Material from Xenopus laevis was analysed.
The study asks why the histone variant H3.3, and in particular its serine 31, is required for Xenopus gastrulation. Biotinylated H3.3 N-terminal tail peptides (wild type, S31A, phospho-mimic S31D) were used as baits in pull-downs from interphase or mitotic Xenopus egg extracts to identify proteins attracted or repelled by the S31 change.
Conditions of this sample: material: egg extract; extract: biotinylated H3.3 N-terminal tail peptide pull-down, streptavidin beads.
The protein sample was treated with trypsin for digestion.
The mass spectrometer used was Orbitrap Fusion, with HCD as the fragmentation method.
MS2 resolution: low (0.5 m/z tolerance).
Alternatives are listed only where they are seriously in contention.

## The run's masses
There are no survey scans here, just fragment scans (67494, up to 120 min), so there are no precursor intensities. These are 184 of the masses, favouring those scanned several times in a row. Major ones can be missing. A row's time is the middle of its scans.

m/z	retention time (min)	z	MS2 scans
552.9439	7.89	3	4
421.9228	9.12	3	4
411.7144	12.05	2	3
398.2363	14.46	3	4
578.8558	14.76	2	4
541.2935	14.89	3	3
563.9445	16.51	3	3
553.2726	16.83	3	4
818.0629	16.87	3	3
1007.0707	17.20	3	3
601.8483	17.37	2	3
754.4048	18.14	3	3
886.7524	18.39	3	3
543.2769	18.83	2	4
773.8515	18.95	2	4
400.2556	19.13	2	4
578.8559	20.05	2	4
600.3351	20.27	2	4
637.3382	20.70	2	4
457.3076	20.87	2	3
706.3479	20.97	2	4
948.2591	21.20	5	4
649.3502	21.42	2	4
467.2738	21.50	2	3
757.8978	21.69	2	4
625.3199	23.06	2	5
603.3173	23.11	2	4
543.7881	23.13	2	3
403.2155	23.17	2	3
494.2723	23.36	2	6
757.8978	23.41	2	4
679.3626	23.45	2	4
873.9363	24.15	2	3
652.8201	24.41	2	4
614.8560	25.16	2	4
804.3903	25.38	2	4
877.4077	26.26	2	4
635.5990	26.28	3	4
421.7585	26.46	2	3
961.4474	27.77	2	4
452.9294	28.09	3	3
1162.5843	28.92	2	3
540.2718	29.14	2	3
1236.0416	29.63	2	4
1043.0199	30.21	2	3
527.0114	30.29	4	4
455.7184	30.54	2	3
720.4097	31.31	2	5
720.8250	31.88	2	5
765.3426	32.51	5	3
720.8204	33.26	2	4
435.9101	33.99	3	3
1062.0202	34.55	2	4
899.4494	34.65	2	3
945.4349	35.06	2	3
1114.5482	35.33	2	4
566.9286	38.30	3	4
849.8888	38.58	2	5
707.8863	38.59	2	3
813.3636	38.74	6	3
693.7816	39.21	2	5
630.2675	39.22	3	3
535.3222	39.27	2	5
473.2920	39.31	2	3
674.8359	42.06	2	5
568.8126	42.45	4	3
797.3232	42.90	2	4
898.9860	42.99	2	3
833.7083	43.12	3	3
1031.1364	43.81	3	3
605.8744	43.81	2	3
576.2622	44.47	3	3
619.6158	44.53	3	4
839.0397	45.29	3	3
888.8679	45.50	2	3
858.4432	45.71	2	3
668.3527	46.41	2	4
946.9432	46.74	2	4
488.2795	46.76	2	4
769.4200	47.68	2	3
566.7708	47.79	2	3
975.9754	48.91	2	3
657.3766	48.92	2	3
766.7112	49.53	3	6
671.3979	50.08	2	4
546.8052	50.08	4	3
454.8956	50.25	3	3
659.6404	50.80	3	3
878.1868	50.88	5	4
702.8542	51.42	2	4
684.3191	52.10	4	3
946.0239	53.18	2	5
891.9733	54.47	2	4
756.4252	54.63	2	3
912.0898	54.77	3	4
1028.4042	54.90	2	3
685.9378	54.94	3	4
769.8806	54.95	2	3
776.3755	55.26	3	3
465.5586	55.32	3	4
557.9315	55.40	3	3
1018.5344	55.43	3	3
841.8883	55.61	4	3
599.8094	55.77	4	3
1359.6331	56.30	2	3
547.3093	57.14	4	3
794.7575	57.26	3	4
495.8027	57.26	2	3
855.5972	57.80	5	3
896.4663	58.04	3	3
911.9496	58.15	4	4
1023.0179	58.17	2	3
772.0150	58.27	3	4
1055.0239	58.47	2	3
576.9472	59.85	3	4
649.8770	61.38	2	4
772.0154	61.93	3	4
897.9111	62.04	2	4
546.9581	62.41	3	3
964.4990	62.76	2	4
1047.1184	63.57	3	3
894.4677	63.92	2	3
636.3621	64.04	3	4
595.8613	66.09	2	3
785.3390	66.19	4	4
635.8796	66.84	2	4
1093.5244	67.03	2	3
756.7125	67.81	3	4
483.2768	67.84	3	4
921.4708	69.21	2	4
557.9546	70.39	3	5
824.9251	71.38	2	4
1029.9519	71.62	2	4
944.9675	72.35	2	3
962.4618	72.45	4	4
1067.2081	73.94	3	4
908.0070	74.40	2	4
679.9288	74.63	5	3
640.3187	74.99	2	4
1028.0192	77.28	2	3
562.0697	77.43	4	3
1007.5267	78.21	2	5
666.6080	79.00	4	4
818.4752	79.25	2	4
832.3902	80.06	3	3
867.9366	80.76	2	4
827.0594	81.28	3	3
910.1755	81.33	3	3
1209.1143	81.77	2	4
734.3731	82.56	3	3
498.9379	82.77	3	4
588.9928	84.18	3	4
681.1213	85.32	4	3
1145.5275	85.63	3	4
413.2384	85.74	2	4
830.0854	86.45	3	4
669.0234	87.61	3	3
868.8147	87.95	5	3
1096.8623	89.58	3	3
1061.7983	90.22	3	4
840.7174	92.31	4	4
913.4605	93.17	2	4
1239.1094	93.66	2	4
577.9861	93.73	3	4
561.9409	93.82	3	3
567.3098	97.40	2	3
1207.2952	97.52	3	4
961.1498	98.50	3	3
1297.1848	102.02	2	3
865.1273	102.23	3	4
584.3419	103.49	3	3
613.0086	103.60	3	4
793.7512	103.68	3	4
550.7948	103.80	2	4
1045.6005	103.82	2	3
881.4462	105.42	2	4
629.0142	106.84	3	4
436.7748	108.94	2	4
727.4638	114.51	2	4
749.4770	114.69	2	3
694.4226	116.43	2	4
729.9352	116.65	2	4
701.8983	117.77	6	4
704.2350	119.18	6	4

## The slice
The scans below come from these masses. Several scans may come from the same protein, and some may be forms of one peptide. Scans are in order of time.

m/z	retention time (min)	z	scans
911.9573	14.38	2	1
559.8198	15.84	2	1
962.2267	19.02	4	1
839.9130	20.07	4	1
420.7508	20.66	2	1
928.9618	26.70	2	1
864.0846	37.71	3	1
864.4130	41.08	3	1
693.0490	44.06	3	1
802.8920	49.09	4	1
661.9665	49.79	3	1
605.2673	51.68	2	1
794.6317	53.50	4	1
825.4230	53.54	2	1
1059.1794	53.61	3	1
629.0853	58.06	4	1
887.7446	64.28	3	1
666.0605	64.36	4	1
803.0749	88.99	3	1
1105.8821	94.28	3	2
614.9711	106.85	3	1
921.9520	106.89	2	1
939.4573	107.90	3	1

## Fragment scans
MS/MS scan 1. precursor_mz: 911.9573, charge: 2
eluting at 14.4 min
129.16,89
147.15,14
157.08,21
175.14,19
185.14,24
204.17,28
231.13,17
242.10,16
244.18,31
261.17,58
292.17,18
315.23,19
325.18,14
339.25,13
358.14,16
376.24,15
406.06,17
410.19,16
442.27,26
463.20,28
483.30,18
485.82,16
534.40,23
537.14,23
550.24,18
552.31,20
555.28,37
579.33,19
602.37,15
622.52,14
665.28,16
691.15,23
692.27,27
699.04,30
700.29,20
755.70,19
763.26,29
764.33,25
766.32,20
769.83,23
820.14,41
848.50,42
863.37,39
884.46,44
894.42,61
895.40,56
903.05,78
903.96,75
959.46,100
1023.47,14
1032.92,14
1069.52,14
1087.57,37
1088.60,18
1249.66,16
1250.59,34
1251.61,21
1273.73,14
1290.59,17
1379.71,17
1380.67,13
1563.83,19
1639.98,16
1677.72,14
Best candidate: ALTGTEYKPVAAASSDNK
ID confidence: 0.90
Other candidates: -
Matched peaks: 129.16 y1-H2O, 147.15 y1, 157.08 a2, 185.14 b2, 261.17 y2, 315.23 a4, 325.18 b4-H2O, 358.14 y3-H2O, 376.24 y3, 463.20 y4, 550.24 y5, 555.28 b6-H2O, 692.27 y7, 763.26 y8, 769.83 y15++, 820.14 y16++, 903.05 p-H2O++, 959.46 y10, 1069.52 y11-H2O, 1087.57 y11, 1088.60 y11 isotope, 1250.59 y12, 1251.61 y12 isotope, 1273.73 b13, 1379.71 y13, 1380.67 y13 isotope

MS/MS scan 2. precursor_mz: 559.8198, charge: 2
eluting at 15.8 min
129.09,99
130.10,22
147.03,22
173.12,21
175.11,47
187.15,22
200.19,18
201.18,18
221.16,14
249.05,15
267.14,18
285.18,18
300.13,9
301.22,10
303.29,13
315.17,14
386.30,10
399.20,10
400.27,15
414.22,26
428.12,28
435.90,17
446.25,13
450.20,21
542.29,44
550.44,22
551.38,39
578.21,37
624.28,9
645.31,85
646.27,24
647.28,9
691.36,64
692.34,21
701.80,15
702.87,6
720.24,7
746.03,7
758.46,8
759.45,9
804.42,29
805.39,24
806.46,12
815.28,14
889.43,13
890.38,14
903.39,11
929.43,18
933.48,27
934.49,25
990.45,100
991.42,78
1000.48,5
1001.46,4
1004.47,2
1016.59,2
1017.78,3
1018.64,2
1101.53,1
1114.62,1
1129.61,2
Best candidate: KGEIIQFQR
ID confidence: 0.99
Other candidates: -
Matched peaks: 175.11 y1, 285.18 y2-H2O, 315.17 b3, 428.12 b4, 450.20 y3, 578.21 y4, 691.36 y5, 692.34 y5 isotope, 804.42 y6, 933.48 y7, 990.45 y8, 991.42 y8 isotope

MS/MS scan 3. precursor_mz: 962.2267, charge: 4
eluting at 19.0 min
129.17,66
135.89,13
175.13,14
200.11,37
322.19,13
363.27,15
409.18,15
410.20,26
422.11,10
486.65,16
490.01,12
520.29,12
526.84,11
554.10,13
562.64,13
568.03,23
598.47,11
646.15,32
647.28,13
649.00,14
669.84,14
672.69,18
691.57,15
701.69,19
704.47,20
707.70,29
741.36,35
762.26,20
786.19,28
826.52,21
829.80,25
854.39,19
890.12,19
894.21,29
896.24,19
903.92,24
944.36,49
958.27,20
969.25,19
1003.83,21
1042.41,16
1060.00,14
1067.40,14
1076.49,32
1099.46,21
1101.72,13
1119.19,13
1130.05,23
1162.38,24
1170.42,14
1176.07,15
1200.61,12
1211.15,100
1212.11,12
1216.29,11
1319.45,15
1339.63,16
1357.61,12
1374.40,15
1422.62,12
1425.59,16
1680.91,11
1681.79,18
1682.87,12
Best candidate: AQYKEVTGQEYKPGSATAQKPASSPAATSSNTALYDK
ID confidence: 0.90
Other candidates: -
Matched peaks: 129.17 y1-H2O, 135.89 imm. Y, 200.11 b2, 363.27 b3, 520.29 y4-H2O, 568.03 b10++, 669.84 y13++, 762.26 b13++, 944.36 b28-H2O+++, 969.25 y19++, 1076.49 y32+++, 1099.46 y10, 1162.38 y24++ or y34+++, 1170.42 y11, 1211.15 y25++ or b23++, 1374.40 b27++, 1425.59 y14 or b12, 1680.91 y17

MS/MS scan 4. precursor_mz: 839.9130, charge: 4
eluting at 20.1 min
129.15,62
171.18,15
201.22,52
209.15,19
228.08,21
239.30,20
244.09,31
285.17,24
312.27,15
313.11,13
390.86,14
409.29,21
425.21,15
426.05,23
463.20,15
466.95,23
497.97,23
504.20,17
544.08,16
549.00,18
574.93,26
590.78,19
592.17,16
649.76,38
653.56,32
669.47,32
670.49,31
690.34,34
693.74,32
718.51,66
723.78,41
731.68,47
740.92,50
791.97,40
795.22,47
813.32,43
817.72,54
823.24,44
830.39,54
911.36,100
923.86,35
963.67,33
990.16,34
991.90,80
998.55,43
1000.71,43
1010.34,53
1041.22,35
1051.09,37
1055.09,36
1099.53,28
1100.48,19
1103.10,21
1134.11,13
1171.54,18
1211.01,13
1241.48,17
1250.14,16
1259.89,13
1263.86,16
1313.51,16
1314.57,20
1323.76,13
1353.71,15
Best candidate: EVTGQEYKPGSATAQKPASSPAATSSNTALYDK as its M+1 isotope
ID confidence: 0.90
Other candidates: -
Matched peaks: 129.15 y1-H2O, 201.22 a2, 312.27 b3-H2O, 425.21 y3, 911.36 y8, 998.55 y9, 1000.71 b20-H2O++, 1055.09 y21++, 1099.53 y10, 1100.48 y10 isotope, 1134.11 y23++, 1211.01 y25++, 1241.48 y12, 1314.57 b27-H2O++, 1323.76 b27++

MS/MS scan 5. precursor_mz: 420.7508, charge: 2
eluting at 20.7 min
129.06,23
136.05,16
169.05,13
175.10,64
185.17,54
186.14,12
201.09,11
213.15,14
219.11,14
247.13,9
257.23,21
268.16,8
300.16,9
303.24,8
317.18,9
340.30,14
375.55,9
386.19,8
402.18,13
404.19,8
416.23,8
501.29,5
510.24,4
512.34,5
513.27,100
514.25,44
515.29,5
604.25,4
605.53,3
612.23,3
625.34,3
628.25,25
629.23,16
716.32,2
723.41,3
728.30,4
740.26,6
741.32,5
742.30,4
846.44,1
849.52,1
Best candidate: VIDPVAAR
ID confidence: 0.99
Other candidates: -
Matched peaks: 175.10 y1, 185.17 a2, 213.15 b2, 257.23 y5++, 300.16 a3 or y3-NH3, 317.18 y3, 416.23 y4, 513.27 y5, 514.25 y5 isotope, 628.25 y6, 723.41 y7-H2O

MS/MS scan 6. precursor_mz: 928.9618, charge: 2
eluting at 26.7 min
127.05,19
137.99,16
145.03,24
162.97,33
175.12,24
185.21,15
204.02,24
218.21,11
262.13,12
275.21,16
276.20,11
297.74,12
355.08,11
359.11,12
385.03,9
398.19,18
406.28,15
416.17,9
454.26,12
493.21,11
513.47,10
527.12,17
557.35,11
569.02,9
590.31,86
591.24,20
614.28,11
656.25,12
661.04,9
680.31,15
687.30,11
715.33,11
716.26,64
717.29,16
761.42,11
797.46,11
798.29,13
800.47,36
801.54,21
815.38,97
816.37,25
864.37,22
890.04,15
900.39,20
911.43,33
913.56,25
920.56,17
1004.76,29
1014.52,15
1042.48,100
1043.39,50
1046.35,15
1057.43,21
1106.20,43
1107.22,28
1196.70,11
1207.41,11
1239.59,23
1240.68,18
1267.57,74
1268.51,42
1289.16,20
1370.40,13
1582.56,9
Best candidate: ITARDQDLEPGAPSMGAK
ID confidence: 0.99
Other candidates: -
Matched peaks: 218.21 y2, 275.21 y3, 406.28 y4, 493.21 y5, 557.35 b5, 590.31 y6, 591.24 y6 isotope, 800.47 b7, 801.54 b7 isotope, 815.38 y9, 816.37 y9 isotope, 913.56 b8, 1014.52 a9, 1042.48 b9, 1043.39 b9 isotope, 1057.43 y11, 1196.70 b11, 1239.59 a12, 1267.57 b12, 1268.51 b12 isotope

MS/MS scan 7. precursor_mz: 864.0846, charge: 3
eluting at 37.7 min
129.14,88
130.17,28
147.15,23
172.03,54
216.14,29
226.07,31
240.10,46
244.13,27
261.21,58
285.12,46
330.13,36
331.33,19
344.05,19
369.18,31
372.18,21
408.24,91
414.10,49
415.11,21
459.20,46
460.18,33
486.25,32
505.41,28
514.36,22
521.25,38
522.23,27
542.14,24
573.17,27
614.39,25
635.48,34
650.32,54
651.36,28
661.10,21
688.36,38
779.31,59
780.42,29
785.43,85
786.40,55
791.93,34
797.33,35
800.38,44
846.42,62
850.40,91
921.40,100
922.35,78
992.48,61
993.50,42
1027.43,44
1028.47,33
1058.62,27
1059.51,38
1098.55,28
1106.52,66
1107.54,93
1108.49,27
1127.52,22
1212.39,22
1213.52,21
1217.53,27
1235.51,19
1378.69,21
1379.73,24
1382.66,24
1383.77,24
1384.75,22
Best candidate: GNLEKPASTEANGSQNAAAEELFNK
ID confidence: 0.99
Other candidates: -
Matched peaks: 129.14 y1-H2O, 147.15 y1, 172.03 b2, 244.13 y2-NH3, 261.21 y2, 285.12 b3, 408.24 y3, 414.10 b4, 514.36 b10++ or a5, 521.25 y4, 542.14 b5, 635.48 b13++, 650.32 y5, 651.36 y5 isotope, 661.10 y12++, 779.31 y6, 780.42 y6 isotope, 797.33 b8, 850.40 y7, 921.40 y8, 992.48 y9, 993.50 y9 isotope, 1027.43 b10, 1028.47 b10 isotope, 1098.55 b11, 1106.52 y10, 1217.53 y11-NH3, 1378.69 y13

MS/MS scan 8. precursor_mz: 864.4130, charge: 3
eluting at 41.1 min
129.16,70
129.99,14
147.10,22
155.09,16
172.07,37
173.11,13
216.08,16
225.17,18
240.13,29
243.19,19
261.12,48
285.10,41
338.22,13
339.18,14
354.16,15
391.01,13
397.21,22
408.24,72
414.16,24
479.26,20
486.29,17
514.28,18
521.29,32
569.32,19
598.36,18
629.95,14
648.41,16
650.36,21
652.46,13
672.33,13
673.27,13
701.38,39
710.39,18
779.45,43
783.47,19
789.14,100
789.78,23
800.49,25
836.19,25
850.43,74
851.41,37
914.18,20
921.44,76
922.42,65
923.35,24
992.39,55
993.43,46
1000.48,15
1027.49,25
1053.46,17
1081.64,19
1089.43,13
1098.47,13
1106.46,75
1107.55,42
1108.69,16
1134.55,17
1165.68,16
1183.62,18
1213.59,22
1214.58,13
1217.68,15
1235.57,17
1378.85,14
Against scan 7, the neutral mass is about 0.99 Da heavier. Recurring here: scan 7's y3, y4, y5, y6, y7, y8, y9 and y10.
Best candidate: GNLEKPASTEAN[Deamidated]GSQNAAAEELFNK
ID confidence: 0.80
Other candidates: GNLEKPASTEANGSQN[Deamidated]AAAEELFNK - 0.15
Same sequence; the site is what is uncertain.
Matched peaks (top candidate): 129.16 y1-H2O, 147.10 y1, 155.09 b2-NH3, 172.07 b2, 243.19 y2-H2O, 261.12 y2, 285.10 b3, 397.21 b4-NH3, 408.24 y3, 414.16 b4, 514.28 b10++ or a5, 521.29 y4, 598.36 b12-H2O++, 650.36 y5, 652.46 y12-H2O++, 710.39 b7, 779.45 y6, 800.49 b16++, 836.19 b17++, 850.43 y7, 851.41 y7 isotope, 921.44 y8, 992.39 y9, 1027.49 b10, 1089.43 y21++ or y10-NH3, 1098.47 b11, 1106.46 y10, 1107.55 y10 isotope, 1213.59 b12, 1214.58 b12 isotope

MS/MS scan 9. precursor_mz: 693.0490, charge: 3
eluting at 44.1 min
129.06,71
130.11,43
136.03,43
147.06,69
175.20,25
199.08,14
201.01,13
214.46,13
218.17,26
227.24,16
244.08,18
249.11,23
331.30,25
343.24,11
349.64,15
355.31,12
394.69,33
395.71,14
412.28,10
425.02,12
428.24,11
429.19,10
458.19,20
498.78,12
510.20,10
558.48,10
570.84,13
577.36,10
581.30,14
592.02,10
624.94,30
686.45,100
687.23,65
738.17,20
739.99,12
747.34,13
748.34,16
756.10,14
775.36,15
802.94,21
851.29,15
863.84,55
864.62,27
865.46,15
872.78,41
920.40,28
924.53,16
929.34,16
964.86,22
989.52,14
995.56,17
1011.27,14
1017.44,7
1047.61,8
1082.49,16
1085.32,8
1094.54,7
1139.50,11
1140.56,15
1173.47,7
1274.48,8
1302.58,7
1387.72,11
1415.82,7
Best candidate: VVVRFPPEASGYLHIGHAK
ID confidence: 0.99
Other candidates: -
Matched peaks: 129.06 y1-H2O, 136.03 imm. Y, 147.06 y1, 199.08 b2, 218.17 y2, 349.64 b6++, 355.31 y3, 412.28 y4, 428.24 y12+++, 577.36 y11++, 775.36 y7, 920.40 y8-H2O, 924.53 b8, 989.52 y18++, 995.56 y9 or b9, 1082.49 y10 or b10, 1139.50 b11, 1302.58 b12, 1415.82 b13

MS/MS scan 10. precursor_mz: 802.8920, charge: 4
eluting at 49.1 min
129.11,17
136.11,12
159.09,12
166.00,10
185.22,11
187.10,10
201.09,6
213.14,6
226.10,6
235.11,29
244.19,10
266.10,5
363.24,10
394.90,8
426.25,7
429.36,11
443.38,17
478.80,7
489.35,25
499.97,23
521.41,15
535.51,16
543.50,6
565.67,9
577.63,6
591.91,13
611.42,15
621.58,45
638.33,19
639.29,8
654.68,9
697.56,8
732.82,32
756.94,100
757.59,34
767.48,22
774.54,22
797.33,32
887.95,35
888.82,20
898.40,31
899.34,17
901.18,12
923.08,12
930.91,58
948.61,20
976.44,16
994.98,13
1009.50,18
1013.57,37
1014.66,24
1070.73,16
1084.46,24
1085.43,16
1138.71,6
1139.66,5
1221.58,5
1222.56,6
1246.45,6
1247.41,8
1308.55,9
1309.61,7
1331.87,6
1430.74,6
Best candidate: LAPHKGLSGAHLMEQTEVSHWMEFSQTR as its M+1 isotope
ID confidence: 0.85
Other candidates: -
Matched peaks: 159.09 imm. W, 185.22 b2, 535.51 b11++, 591.91 b12++, 611.42 y9++, 638.33 y5, 639.29 y5 isotope, 767.48 y6, 887.95 y23+++, 898.40 y7, 899.34 y7 isotope, 901.18 b17++, 930.91 y24+++, 976.44 y25+++, 1013.57 y16++, 1084.46 y8, 1085.43 y8 isotope, 1138.71 y18++, 1221.58 y9, 1246.45 y21++, 1308.55 y10, 1309.61 y10 isotope

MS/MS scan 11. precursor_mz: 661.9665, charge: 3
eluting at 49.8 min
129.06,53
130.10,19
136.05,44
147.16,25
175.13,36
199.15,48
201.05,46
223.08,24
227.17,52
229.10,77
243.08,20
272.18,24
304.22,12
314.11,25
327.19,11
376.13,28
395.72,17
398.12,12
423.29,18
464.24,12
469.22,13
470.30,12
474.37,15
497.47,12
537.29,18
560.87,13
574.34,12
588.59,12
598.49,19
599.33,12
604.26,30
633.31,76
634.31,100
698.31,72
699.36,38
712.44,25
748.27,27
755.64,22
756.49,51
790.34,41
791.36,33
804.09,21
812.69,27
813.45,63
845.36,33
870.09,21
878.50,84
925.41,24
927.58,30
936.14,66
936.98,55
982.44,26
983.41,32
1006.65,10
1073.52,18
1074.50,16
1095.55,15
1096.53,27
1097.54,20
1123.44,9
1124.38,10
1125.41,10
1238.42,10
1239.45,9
Best candidate: IDMNSNNGCMRDPTLFR
ID confidence: 0.99
Other candidates: -
Matched peaks: 175.13 y1, 201.05 a2, 229.10 b2, 304.22 y2-H2O, 474.37 b4, 598.49 y10++, 633.31 y5, 712.44 y12++, 748.27 y6, 755.64 y13++, 804.09 y14-H2O++, 812.69 y14++, 878.50 y15++, 936.14 y16++

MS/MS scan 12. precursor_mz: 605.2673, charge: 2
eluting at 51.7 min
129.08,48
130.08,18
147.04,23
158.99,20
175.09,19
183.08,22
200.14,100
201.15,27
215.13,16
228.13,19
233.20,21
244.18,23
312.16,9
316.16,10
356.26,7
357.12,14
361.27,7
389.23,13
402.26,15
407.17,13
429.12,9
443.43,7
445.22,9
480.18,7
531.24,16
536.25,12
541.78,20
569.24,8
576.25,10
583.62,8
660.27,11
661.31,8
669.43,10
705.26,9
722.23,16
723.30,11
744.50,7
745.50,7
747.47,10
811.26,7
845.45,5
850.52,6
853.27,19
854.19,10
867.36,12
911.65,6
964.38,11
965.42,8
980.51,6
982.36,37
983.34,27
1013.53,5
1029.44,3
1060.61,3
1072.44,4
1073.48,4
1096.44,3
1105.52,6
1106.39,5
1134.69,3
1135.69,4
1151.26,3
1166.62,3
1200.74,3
Best candidate: NIEMWEEMK
ID confidence: 0.99
Other candidates: -
Matched peaks: 129.08 y1-H2O, 147.04 y1, 158.99 imm. W, 200.14 a2, 228.13 b2, 357.12 b3, 389.23 y3-H2O, 407.17 y3, 536.25 y4, 705.26 y5-NH3, 722.23 y5, 853.27 y6, 854.19 y6 isotope, 964.38 y7-H2O, 982.36 y7, 983.34 y7 isotope

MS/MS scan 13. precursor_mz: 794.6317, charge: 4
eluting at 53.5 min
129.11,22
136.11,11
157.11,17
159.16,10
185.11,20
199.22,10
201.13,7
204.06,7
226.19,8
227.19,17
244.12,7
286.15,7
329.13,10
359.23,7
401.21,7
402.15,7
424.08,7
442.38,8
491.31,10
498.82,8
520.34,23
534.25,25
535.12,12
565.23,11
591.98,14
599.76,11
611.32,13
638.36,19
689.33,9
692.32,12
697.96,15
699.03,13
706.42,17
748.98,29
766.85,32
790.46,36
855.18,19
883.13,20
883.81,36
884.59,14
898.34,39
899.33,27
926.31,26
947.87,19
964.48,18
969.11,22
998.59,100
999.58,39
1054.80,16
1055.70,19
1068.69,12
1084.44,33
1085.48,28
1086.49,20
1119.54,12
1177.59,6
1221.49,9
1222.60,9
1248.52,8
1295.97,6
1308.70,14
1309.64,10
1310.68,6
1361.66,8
Best candidate: LATDKGLSGSHLTEQTEVSHWMEFSQTR
ID confidence: 0.99
Other candidates: -
Matched peaks: 157.11 a2 or y1-H2O, 159.16 imm. W, 185.11 b2, 201.13 b4++, 286.15 b3, 401.21 b4, 491.31 y4, 534.25 b11++, 611.32 y9++, 638.36 y5, 790.46 p-H2O++++, 883.81 y14++, 898.34 y7, 899.33 y7 isotope, 947.87 y15++, 964.48 y25+++, 969.11 b19-H2O++, 998.59 y16++, 1054.80 y17++, 1084.44 y8, 1085.48 y8 isotope, 1221.49 y9, 1295.97 y22++, 1308.70 y10, 1309.64 y10 isotope

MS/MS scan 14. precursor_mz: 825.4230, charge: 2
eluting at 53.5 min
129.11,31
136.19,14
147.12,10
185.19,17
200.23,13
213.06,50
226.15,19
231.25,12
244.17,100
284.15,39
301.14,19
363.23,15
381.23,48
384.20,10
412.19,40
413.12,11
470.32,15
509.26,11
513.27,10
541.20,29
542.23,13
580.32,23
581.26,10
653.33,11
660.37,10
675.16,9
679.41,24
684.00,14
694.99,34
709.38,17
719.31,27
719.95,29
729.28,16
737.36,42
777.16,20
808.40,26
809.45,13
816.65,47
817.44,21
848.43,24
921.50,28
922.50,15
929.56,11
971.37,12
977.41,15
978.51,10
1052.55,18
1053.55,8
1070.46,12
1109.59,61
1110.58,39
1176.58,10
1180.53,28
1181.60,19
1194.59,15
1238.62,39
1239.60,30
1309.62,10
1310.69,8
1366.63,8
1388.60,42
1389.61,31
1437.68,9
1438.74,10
Best candidate: PDAQEGMLEVAKHPK
ID confidence: 0.99
Other candidates: -
Matched peaks: 129.11 y1-H2O, 147.12 y1, 185.19 a2, 213.06 b2, 226.15 y2-H2O, 244.17 y2, 284.15 b3, 363.23 y3-H2O, 381.23 y3, 384.20 a4, 412.19 b4, 413.12 b4 isotope, 509.26 y4, 513.27 a5, 541.20 b5, 542.23 b5 isotope, 580.32 y5, 679.41 y6, 684.00 y12++, 719.31 y13++, 729.28 b7, 777.16 y14++, 808.40 y7, 809.45 y7 isotope, 816.65 p-H2O++, 921.50 y8, 922.50 y8 isotope, 971.37 b9, 1052.55 y9, 1070.46 b10, 1109.59 y10, 1110.58 y10 isotope, 1238.62 y11, 1239.60 y11 isotope, 1366.63 y12, 1388.60 b13-H2O, 1389.61 b13-H2O isotope, 1437.68 y13, 1438.74 y13 isotope

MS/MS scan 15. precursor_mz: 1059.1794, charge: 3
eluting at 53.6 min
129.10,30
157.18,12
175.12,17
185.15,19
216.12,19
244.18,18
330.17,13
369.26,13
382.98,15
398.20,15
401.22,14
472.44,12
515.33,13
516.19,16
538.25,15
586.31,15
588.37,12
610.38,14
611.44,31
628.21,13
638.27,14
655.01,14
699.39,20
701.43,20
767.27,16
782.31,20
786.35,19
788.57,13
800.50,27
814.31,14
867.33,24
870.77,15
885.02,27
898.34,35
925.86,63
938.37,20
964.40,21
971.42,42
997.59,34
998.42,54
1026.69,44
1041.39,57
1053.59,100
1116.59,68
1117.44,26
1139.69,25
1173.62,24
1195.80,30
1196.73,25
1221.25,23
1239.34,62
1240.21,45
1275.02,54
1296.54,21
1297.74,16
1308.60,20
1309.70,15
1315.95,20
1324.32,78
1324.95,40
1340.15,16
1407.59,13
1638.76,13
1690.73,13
Same neutral mass as scan 13, at another charge and at about the same time. Shared peaks include that scan's b2, b4, y5, y7, y9++, y10, y16++ and y25+++.
Best candidate: LATDKGLSGSHLTEQTEVSHWMEFSQTR
ID confidence: 0.99
Other candidates: -
Matched peaks: 157.18 a2 or y1-H2O, 175.12 y1, 185.15 b2, 401.22 b4, 586.31 b6, 611.44 y9++, 638.27 y5, 655.01 y10++, 699.39 b7, 767.27 y6, 786.35 b8, 885.02 b17++, 898.34 y7, 925.86 y24+++ or b18-H2O++, 964.40 y25+++, 998.42 y16++, 1053.59 p-H2O+++, 1139.69 b21++, 1195.80 y20++, 1239.34 y21++, 1308.60 y10, 1309.70 y10 isotope, 1324.32 y23++, 1407.59 y11

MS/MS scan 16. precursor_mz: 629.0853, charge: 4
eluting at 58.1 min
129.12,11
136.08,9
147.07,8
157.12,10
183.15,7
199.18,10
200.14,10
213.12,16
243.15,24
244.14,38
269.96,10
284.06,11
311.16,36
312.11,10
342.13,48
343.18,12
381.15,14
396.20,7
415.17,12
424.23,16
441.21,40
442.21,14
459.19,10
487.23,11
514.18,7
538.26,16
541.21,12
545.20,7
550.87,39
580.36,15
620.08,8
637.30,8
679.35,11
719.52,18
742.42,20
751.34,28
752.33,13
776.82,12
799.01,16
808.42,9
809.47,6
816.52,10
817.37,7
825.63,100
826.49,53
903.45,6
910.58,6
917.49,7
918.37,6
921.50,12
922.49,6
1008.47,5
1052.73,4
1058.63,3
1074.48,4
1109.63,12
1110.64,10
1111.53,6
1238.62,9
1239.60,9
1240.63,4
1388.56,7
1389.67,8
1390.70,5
Relative to scan 14, this peptide measures about 863.48 Da heavier. Recurring here: scan 14's y6, y7, y8, y9, y10, y11, y13++ and y14++.
Best candidate: NQVVPVNIPDAQEGMLEVAKHPK
ID confidence: 0.99
Other candidates: -
Matched peaks: 129.12 y1-H2O, 147.07 y1, 243.15 b2, 244.14 y2, 342.13 b3, 381.15 y3, 424.23 b4-NH3, 441.21 b4, 442.21 b4 isotope, 538.26 b5, 550.87 y15+++, 580.36 y5, 620.08 y11++, 637.30 b6, 679.35 y6, 719.52 y13++, 751.34 b7, 752.33 b7 isotope, 776.82 y14++, 808.42 y7, 809.47 y7 isotope, 816.52 y15-H2O++, 825.63 y15++, 903.45 y8-H2O, 921.50 y8, 922.49 y8 isotope, 1052.73 y9, 1109.63 y10, 1110.64 y10 isotope, 1238.62 y11, 1239.60 y11 isotope

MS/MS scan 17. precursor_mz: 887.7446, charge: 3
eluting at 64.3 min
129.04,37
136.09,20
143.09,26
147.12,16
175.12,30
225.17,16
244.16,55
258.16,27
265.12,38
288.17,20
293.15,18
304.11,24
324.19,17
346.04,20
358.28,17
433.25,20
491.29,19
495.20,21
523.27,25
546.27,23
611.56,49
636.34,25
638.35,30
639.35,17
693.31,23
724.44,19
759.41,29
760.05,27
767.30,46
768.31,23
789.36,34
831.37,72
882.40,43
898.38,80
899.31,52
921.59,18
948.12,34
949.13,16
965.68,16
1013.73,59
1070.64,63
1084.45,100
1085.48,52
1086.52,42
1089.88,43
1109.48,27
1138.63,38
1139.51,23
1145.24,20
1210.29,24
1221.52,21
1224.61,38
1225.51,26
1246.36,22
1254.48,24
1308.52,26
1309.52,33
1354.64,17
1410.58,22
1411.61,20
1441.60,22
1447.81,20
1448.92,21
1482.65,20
Best candidate: GLSGAHLMEQTEVSHWMEFSQTR
ID confidence: 0.99
Other candidates: -
Matched peaks: 143.09 a2, 175.12 y1, 258.16 b3, 491.29 y4, 495.20 a6, 523.27 b6, 636.34 b7, 638.35 y5, 724.44 b19+++, 759.41 y18+++, 767.30 y6, 768.31 y6 isotope, 789.36 b15++, 831.37 y21+++, 898.38 y7, 899.31 y7 isotope, 948.12 y15++ or b17++, 1013.73 y16++, 1084.45 y8, 1085.48 y8 isotope, 1138.63 y18++, 1221.52 y9, 1246.36 y21++, 1254.48 b12, 1308.52 y10

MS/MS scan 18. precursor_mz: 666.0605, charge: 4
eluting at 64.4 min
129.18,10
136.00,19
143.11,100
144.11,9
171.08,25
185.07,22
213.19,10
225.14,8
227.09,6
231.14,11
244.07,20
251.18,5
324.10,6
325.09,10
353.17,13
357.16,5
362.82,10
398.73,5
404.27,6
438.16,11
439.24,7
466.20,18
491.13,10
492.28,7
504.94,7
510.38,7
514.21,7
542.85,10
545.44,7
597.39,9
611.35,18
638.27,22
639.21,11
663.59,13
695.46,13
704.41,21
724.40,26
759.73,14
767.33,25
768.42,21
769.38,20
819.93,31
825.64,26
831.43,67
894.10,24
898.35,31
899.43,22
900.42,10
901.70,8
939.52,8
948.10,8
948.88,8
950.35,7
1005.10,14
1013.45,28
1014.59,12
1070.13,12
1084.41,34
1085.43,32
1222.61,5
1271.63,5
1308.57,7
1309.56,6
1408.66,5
The same neutral mass as scan 17, in a different charge state and at about the same time. The peaks in common include that scan's b19+++, y4, y5, y7, y8, y10, y16++ and y21+++.
Best candidate: GLSGAHLMEQTEVSHWMEFSQTR
ID confidence: 0.99
Other candidates: -
Matched peaks: 143.11 a2, 171.08 b2, 404.27 y3, 491.13 y4, 542.85 y8++, 611.35 y9++, 638.27 y5, 639.21 y5 isotope, 695.46 y11-H2O++, 704.41 y11++, 724.40 b19+++, 767.33 y6 or b8, 831.43 y21+++, 898.35 y7, 899.43 y7 isotope, 948.10 y15++ or b17++, 1013.45 y16++, 1070.13 y17++, 1084.41 y8, 1308.57 y10, 1309.56 y10 isotope

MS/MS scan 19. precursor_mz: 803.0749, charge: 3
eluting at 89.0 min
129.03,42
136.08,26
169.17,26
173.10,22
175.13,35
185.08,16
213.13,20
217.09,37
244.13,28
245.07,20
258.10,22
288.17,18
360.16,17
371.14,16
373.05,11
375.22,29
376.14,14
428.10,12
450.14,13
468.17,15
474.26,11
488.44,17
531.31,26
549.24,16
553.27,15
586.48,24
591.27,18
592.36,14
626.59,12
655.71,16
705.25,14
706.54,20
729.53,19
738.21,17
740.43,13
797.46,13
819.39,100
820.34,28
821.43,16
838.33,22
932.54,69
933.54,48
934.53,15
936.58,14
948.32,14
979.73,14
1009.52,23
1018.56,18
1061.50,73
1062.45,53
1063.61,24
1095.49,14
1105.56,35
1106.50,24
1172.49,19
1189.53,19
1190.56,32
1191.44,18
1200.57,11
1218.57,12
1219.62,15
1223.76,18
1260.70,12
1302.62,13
Best candidate: LMQKPDFSTGLQELNNCLSLR
ID confidence: 0.99
Other candidates: -
Matched peaks: 175.13 y1, 217.09 a2, 288.17 y2, 373.05 b3, 375.22 y3, 474.26 b8++, 488.44 y4, 531.31 y9++, 553.27 b10++, 586.48 y10-H2O++, 591.27 y5, 705.25 y6, 729.53 b13-H2O++, 738.21 b13++, 819.39 y7, 820.34 y7 isotope, 932.54 y8, 933.54 y8 isotope, 1061.50 y9, 1062.45 y9 isotope, 1105.56 b10, 1106.50 b10 isotope, 1189.53 y10, 1200.57 b11-H2O, 1218.57 b11, 1302.62 y11

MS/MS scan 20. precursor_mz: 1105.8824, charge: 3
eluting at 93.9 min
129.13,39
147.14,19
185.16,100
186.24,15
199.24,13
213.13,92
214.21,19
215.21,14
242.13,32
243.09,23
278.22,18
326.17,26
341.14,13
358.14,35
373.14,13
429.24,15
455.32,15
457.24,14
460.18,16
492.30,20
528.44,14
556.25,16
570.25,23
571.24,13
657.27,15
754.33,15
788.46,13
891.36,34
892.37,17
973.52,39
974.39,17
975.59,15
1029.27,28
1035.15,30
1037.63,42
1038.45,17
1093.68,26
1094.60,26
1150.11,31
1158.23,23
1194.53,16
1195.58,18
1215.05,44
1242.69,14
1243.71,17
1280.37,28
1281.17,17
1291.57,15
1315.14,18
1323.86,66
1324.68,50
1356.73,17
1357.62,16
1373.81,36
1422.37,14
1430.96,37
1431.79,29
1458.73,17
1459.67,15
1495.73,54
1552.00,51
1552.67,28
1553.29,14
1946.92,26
Best candidate: VILEDVSMLQIKPDQFTYTSDHFDTIMK as its M+1 isotope
ID confidence: 0.45
Other candidates: VILEDVSMLQ[Deamidated]IKPDQFTYTSDHFDTIMK - 0.25; VILEDVSMLQIKPDQ[Deamidated]FTYTSDHFDTIMK - 0.15
Matched peaks (top candidate): 129.13 y1-H2O, 147.14 y1, 185.16 a2, 213.13 b2, 278.22 y2, 326.17 b3, 373.14 y3-H2O, 455.32 b4, 492.30 y4, 570.25 b5, 754.33 y6, 891.36 y7, 892.37 y7 isotope, 973.52 y16++, 1035.15 y26+++, 1037.63 y17++, 1093.68 y9 or y18++, 1158.23 y19++, 1194.53 y10, 1215.05 y20++, 1280.37 y21++, 1323.86 y22++, 1430.96 y24++, 1458.73 y12, 1459.67 y12 isotope, 1552.00 y26++

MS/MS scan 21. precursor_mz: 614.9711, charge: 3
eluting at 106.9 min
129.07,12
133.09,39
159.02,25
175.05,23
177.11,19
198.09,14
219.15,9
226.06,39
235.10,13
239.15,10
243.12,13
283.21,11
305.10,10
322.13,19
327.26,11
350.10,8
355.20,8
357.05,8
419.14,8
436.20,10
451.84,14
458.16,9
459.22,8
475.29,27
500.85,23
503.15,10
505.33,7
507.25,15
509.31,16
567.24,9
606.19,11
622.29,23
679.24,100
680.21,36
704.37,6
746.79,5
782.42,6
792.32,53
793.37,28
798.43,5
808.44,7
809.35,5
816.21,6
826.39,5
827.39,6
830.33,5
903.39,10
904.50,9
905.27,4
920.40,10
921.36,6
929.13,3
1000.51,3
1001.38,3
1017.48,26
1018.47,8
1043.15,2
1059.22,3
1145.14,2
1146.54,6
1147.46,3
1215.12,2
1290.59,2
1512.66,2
Best candidate: WYSFLEPQLGFWNR
ID confidence: 0.99
Other candidates: -
Matched peaks: 159.02 imm. W, 175.05 y1, 219.15 b3++, 322.13 a2, 350.10 b2, 419.14 b3-H2O, 458.16 y3-NH3, 475.29 y3, 509.31 y8++, 622.29 y4, 679.24 y5, 680.21 y5 isotope, 792.32 y6, 793.37 y6 isotope, 798.43 a6, 808.44 b6-H2O, 826.39 b6, 903.39 y7-NH3, 920.40 y7, 921.36 y7 isotope, 1000.51 y8-NH3, 1017.48 y8, 1018.47 y8 isotope

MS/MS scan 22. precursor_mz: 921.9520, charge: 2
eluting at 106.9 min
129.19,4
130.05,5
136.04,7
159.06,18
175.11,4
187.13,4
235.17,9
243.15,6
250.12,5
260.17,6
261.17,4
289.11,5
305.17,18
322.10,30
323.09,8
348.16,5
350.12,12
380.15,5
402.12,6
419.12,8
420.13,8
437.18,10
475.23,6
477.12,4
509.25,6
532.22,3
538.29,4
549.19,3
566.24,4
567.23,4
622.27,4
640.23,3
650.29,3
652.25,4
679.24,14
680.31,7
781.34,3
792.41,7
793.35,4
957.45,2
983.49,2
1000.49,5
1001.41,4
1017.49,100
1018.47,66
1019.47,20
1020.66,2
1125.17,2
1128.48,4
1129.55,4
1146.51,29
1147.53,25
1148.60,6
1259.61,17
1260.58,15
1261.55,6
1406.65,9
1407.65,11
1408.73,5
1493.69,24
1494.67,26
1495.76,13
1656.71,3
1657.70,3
The same neutral mass as scan 21, at another charge and at about the same time. Recurring here: scan 21's b2, y1, y3, y4, y6, y8 and y8++.
Best candidate: WYSFLEPQLGFWNR
ID confidence: 0.99
Other candidates: -
Matched peaks: 136.04 imm. Y, 175.11 y1, 289.11 y2, 322.10 a2, 350.12 b2, 419.12 b3-H2O, 437.18 b3, 475.23 y3, 509.25 y8++, 566.24 b4-H2O, 622.27 y4, 679.24 y5 or b5-H2O, 792.41 y6, 793.35 y6 isotope, 1000.49 y8-NH3, 1001.41 y8-NH3 isotope, 1017.49 y8, 1018.47 y8 isotope, 1128.48 y9-H2O, 1146.51 y9, 1259.61 y10, 1260.58 y10 isotope, 1406.65 y11, 1493.69 y12, 1494.67 y12 isotope, 1656.71 y13, 1657.70 y13 isotope

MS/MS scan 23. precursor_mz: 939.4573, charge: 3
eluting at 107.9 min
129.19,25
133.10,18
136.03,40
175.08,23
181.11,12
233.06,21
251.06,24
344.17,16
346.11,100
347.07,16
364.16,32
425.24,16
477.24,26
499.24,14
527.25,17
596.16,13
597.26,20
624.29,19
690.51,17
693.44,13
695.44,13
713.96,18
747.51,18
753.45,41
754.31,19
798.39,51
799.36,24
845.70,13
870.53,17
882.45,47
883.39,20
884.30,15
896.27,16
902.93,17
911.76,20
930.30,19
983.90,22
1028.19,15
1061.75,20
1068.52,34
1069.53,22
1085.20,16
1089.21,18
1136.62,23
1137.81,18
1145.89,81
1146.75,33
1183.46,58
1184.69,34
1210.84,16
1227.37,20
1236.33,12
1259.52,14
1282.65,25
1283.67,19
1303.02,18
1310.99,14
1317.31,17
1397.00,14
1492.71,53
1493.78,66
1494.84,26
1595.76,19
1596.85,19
Best candidate: YSIYPTYDFACPIVDSVEGVTHALR
ID confidence: 0.99
Other candidates: -
Matched peaks: 136.03 imm. Y, 175.08 y1, 233.06 b2-H2O, 251.06 b2, 346.11 b3-H2O, 364.16 b3, 499.24 a4, 527.25 b4, 597.26 y5, 624.29 b5, 753.45 y7, 754.31 y7 isotope, 798.39 y15++, 882.45 y8, 883.39 y8 isotope, 1068.52 y10, 1069.53 y10 isotope, 1136.62 y21-H2O++, 1145.89 y21++, 1183.46 y11, 1227.37 y22++, 1282.65 y12, 1492.71 y14, 1595.76 y15, 1596.85 y15 isotope

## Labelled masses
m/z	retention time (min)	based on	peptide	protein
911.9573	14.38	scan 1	ALTGTEYKPVAAASSDNK	a variant or close relative of eprs1.L
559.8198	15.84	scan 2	KGEIIQFQR	a variant or close relative of eprs1.L
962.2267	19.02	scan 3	AQYKEVTGQEYKPGSATAQKPASSPAATSSNTALYDK	a variant or close relative of eprs1.L
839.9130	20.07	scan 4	EVTGQEYKPGSATAQKPASSPAATSSNTALYDK as its M+1 isotope	a variant or close relative of eprs1.L
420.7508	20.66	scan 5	VIDPVAAR	eprs1.L
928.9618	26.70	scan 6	ITARDQDLEPGAPSMGAK	a variant or close relative of eprs1.L
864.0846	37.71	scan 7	GNLEKPASTEANGSQNAAAEELFNK	a variant or close relative of eprs1.L
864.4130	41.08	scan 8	GNLEKPASTEAN[Deamidated]GSQNAAAEELFNK (site uncertain)	a variant or close relative of eprs1.L
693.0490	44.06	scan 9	VVVRFPPEASGYLHIGHAK	eprs1.L
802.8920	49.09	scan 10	LAPHKGLSGAHLMEQTEVSHWMEFSQTR as its M+1 isotope	eprs1.L
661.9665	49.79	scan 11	IDMNSNNGCMRDPTLFR	eprs1.L
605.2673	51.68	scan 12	NIEMWEEMK	a variant or close relative of eprs1.L
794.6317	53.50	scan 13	LATDKGLSGSHLTEQTEVSHWMEFSQTR	a variant or close relative of eprs1.L
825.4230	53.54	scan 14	PDAQEGMLEVAKHPK	a variant or close relative of eprs1.L
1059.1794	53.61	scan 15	LATDKGLSGSHLTEQTEVSHWMEFSQTR	a variant or close relative of eprs1.L
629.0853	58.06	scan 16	NQVVPVNIPDAQEGMLEVAKHPK	a variant or close relative of eprs1.L
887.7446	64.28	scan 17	GLSGAHLMEQTEVSHWMEFSQTR	eprs1.L
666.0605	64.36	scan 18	GLSGAHLMEQTEVSHWMEFSQTR	eprs1.L
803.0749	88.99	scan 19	LMQKPDFSTGLQELNNCLSLR	a variant or close relative of eprs1.L
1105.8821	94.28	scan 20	VILEDVSMLQIKPDQFTYTSDHFDTIMK as its M+1 isotope (modification uncertain)	eprs1.L
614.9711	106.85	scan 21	WYSFLEPQLGFWNR	eprs1.L
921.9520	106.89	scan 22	WYSFLEPQLGFWNR	eprs1.L
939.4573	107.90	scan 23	YSIYPTYDFACPIVDSVEGVTHALR	eprs1.L

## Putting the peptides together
- Scans 1, 2, 3, 4, 5, 6, 7, 8, 9, 10, 11, 12, 13, 14, 15, 16, 17, 18, 19, 20, 21, 22 and 23: 19 peptides of Bifunctional glutamate/proline--tRNA ligase (eprs1.L, A0A8J1KP01) or of its close relatives.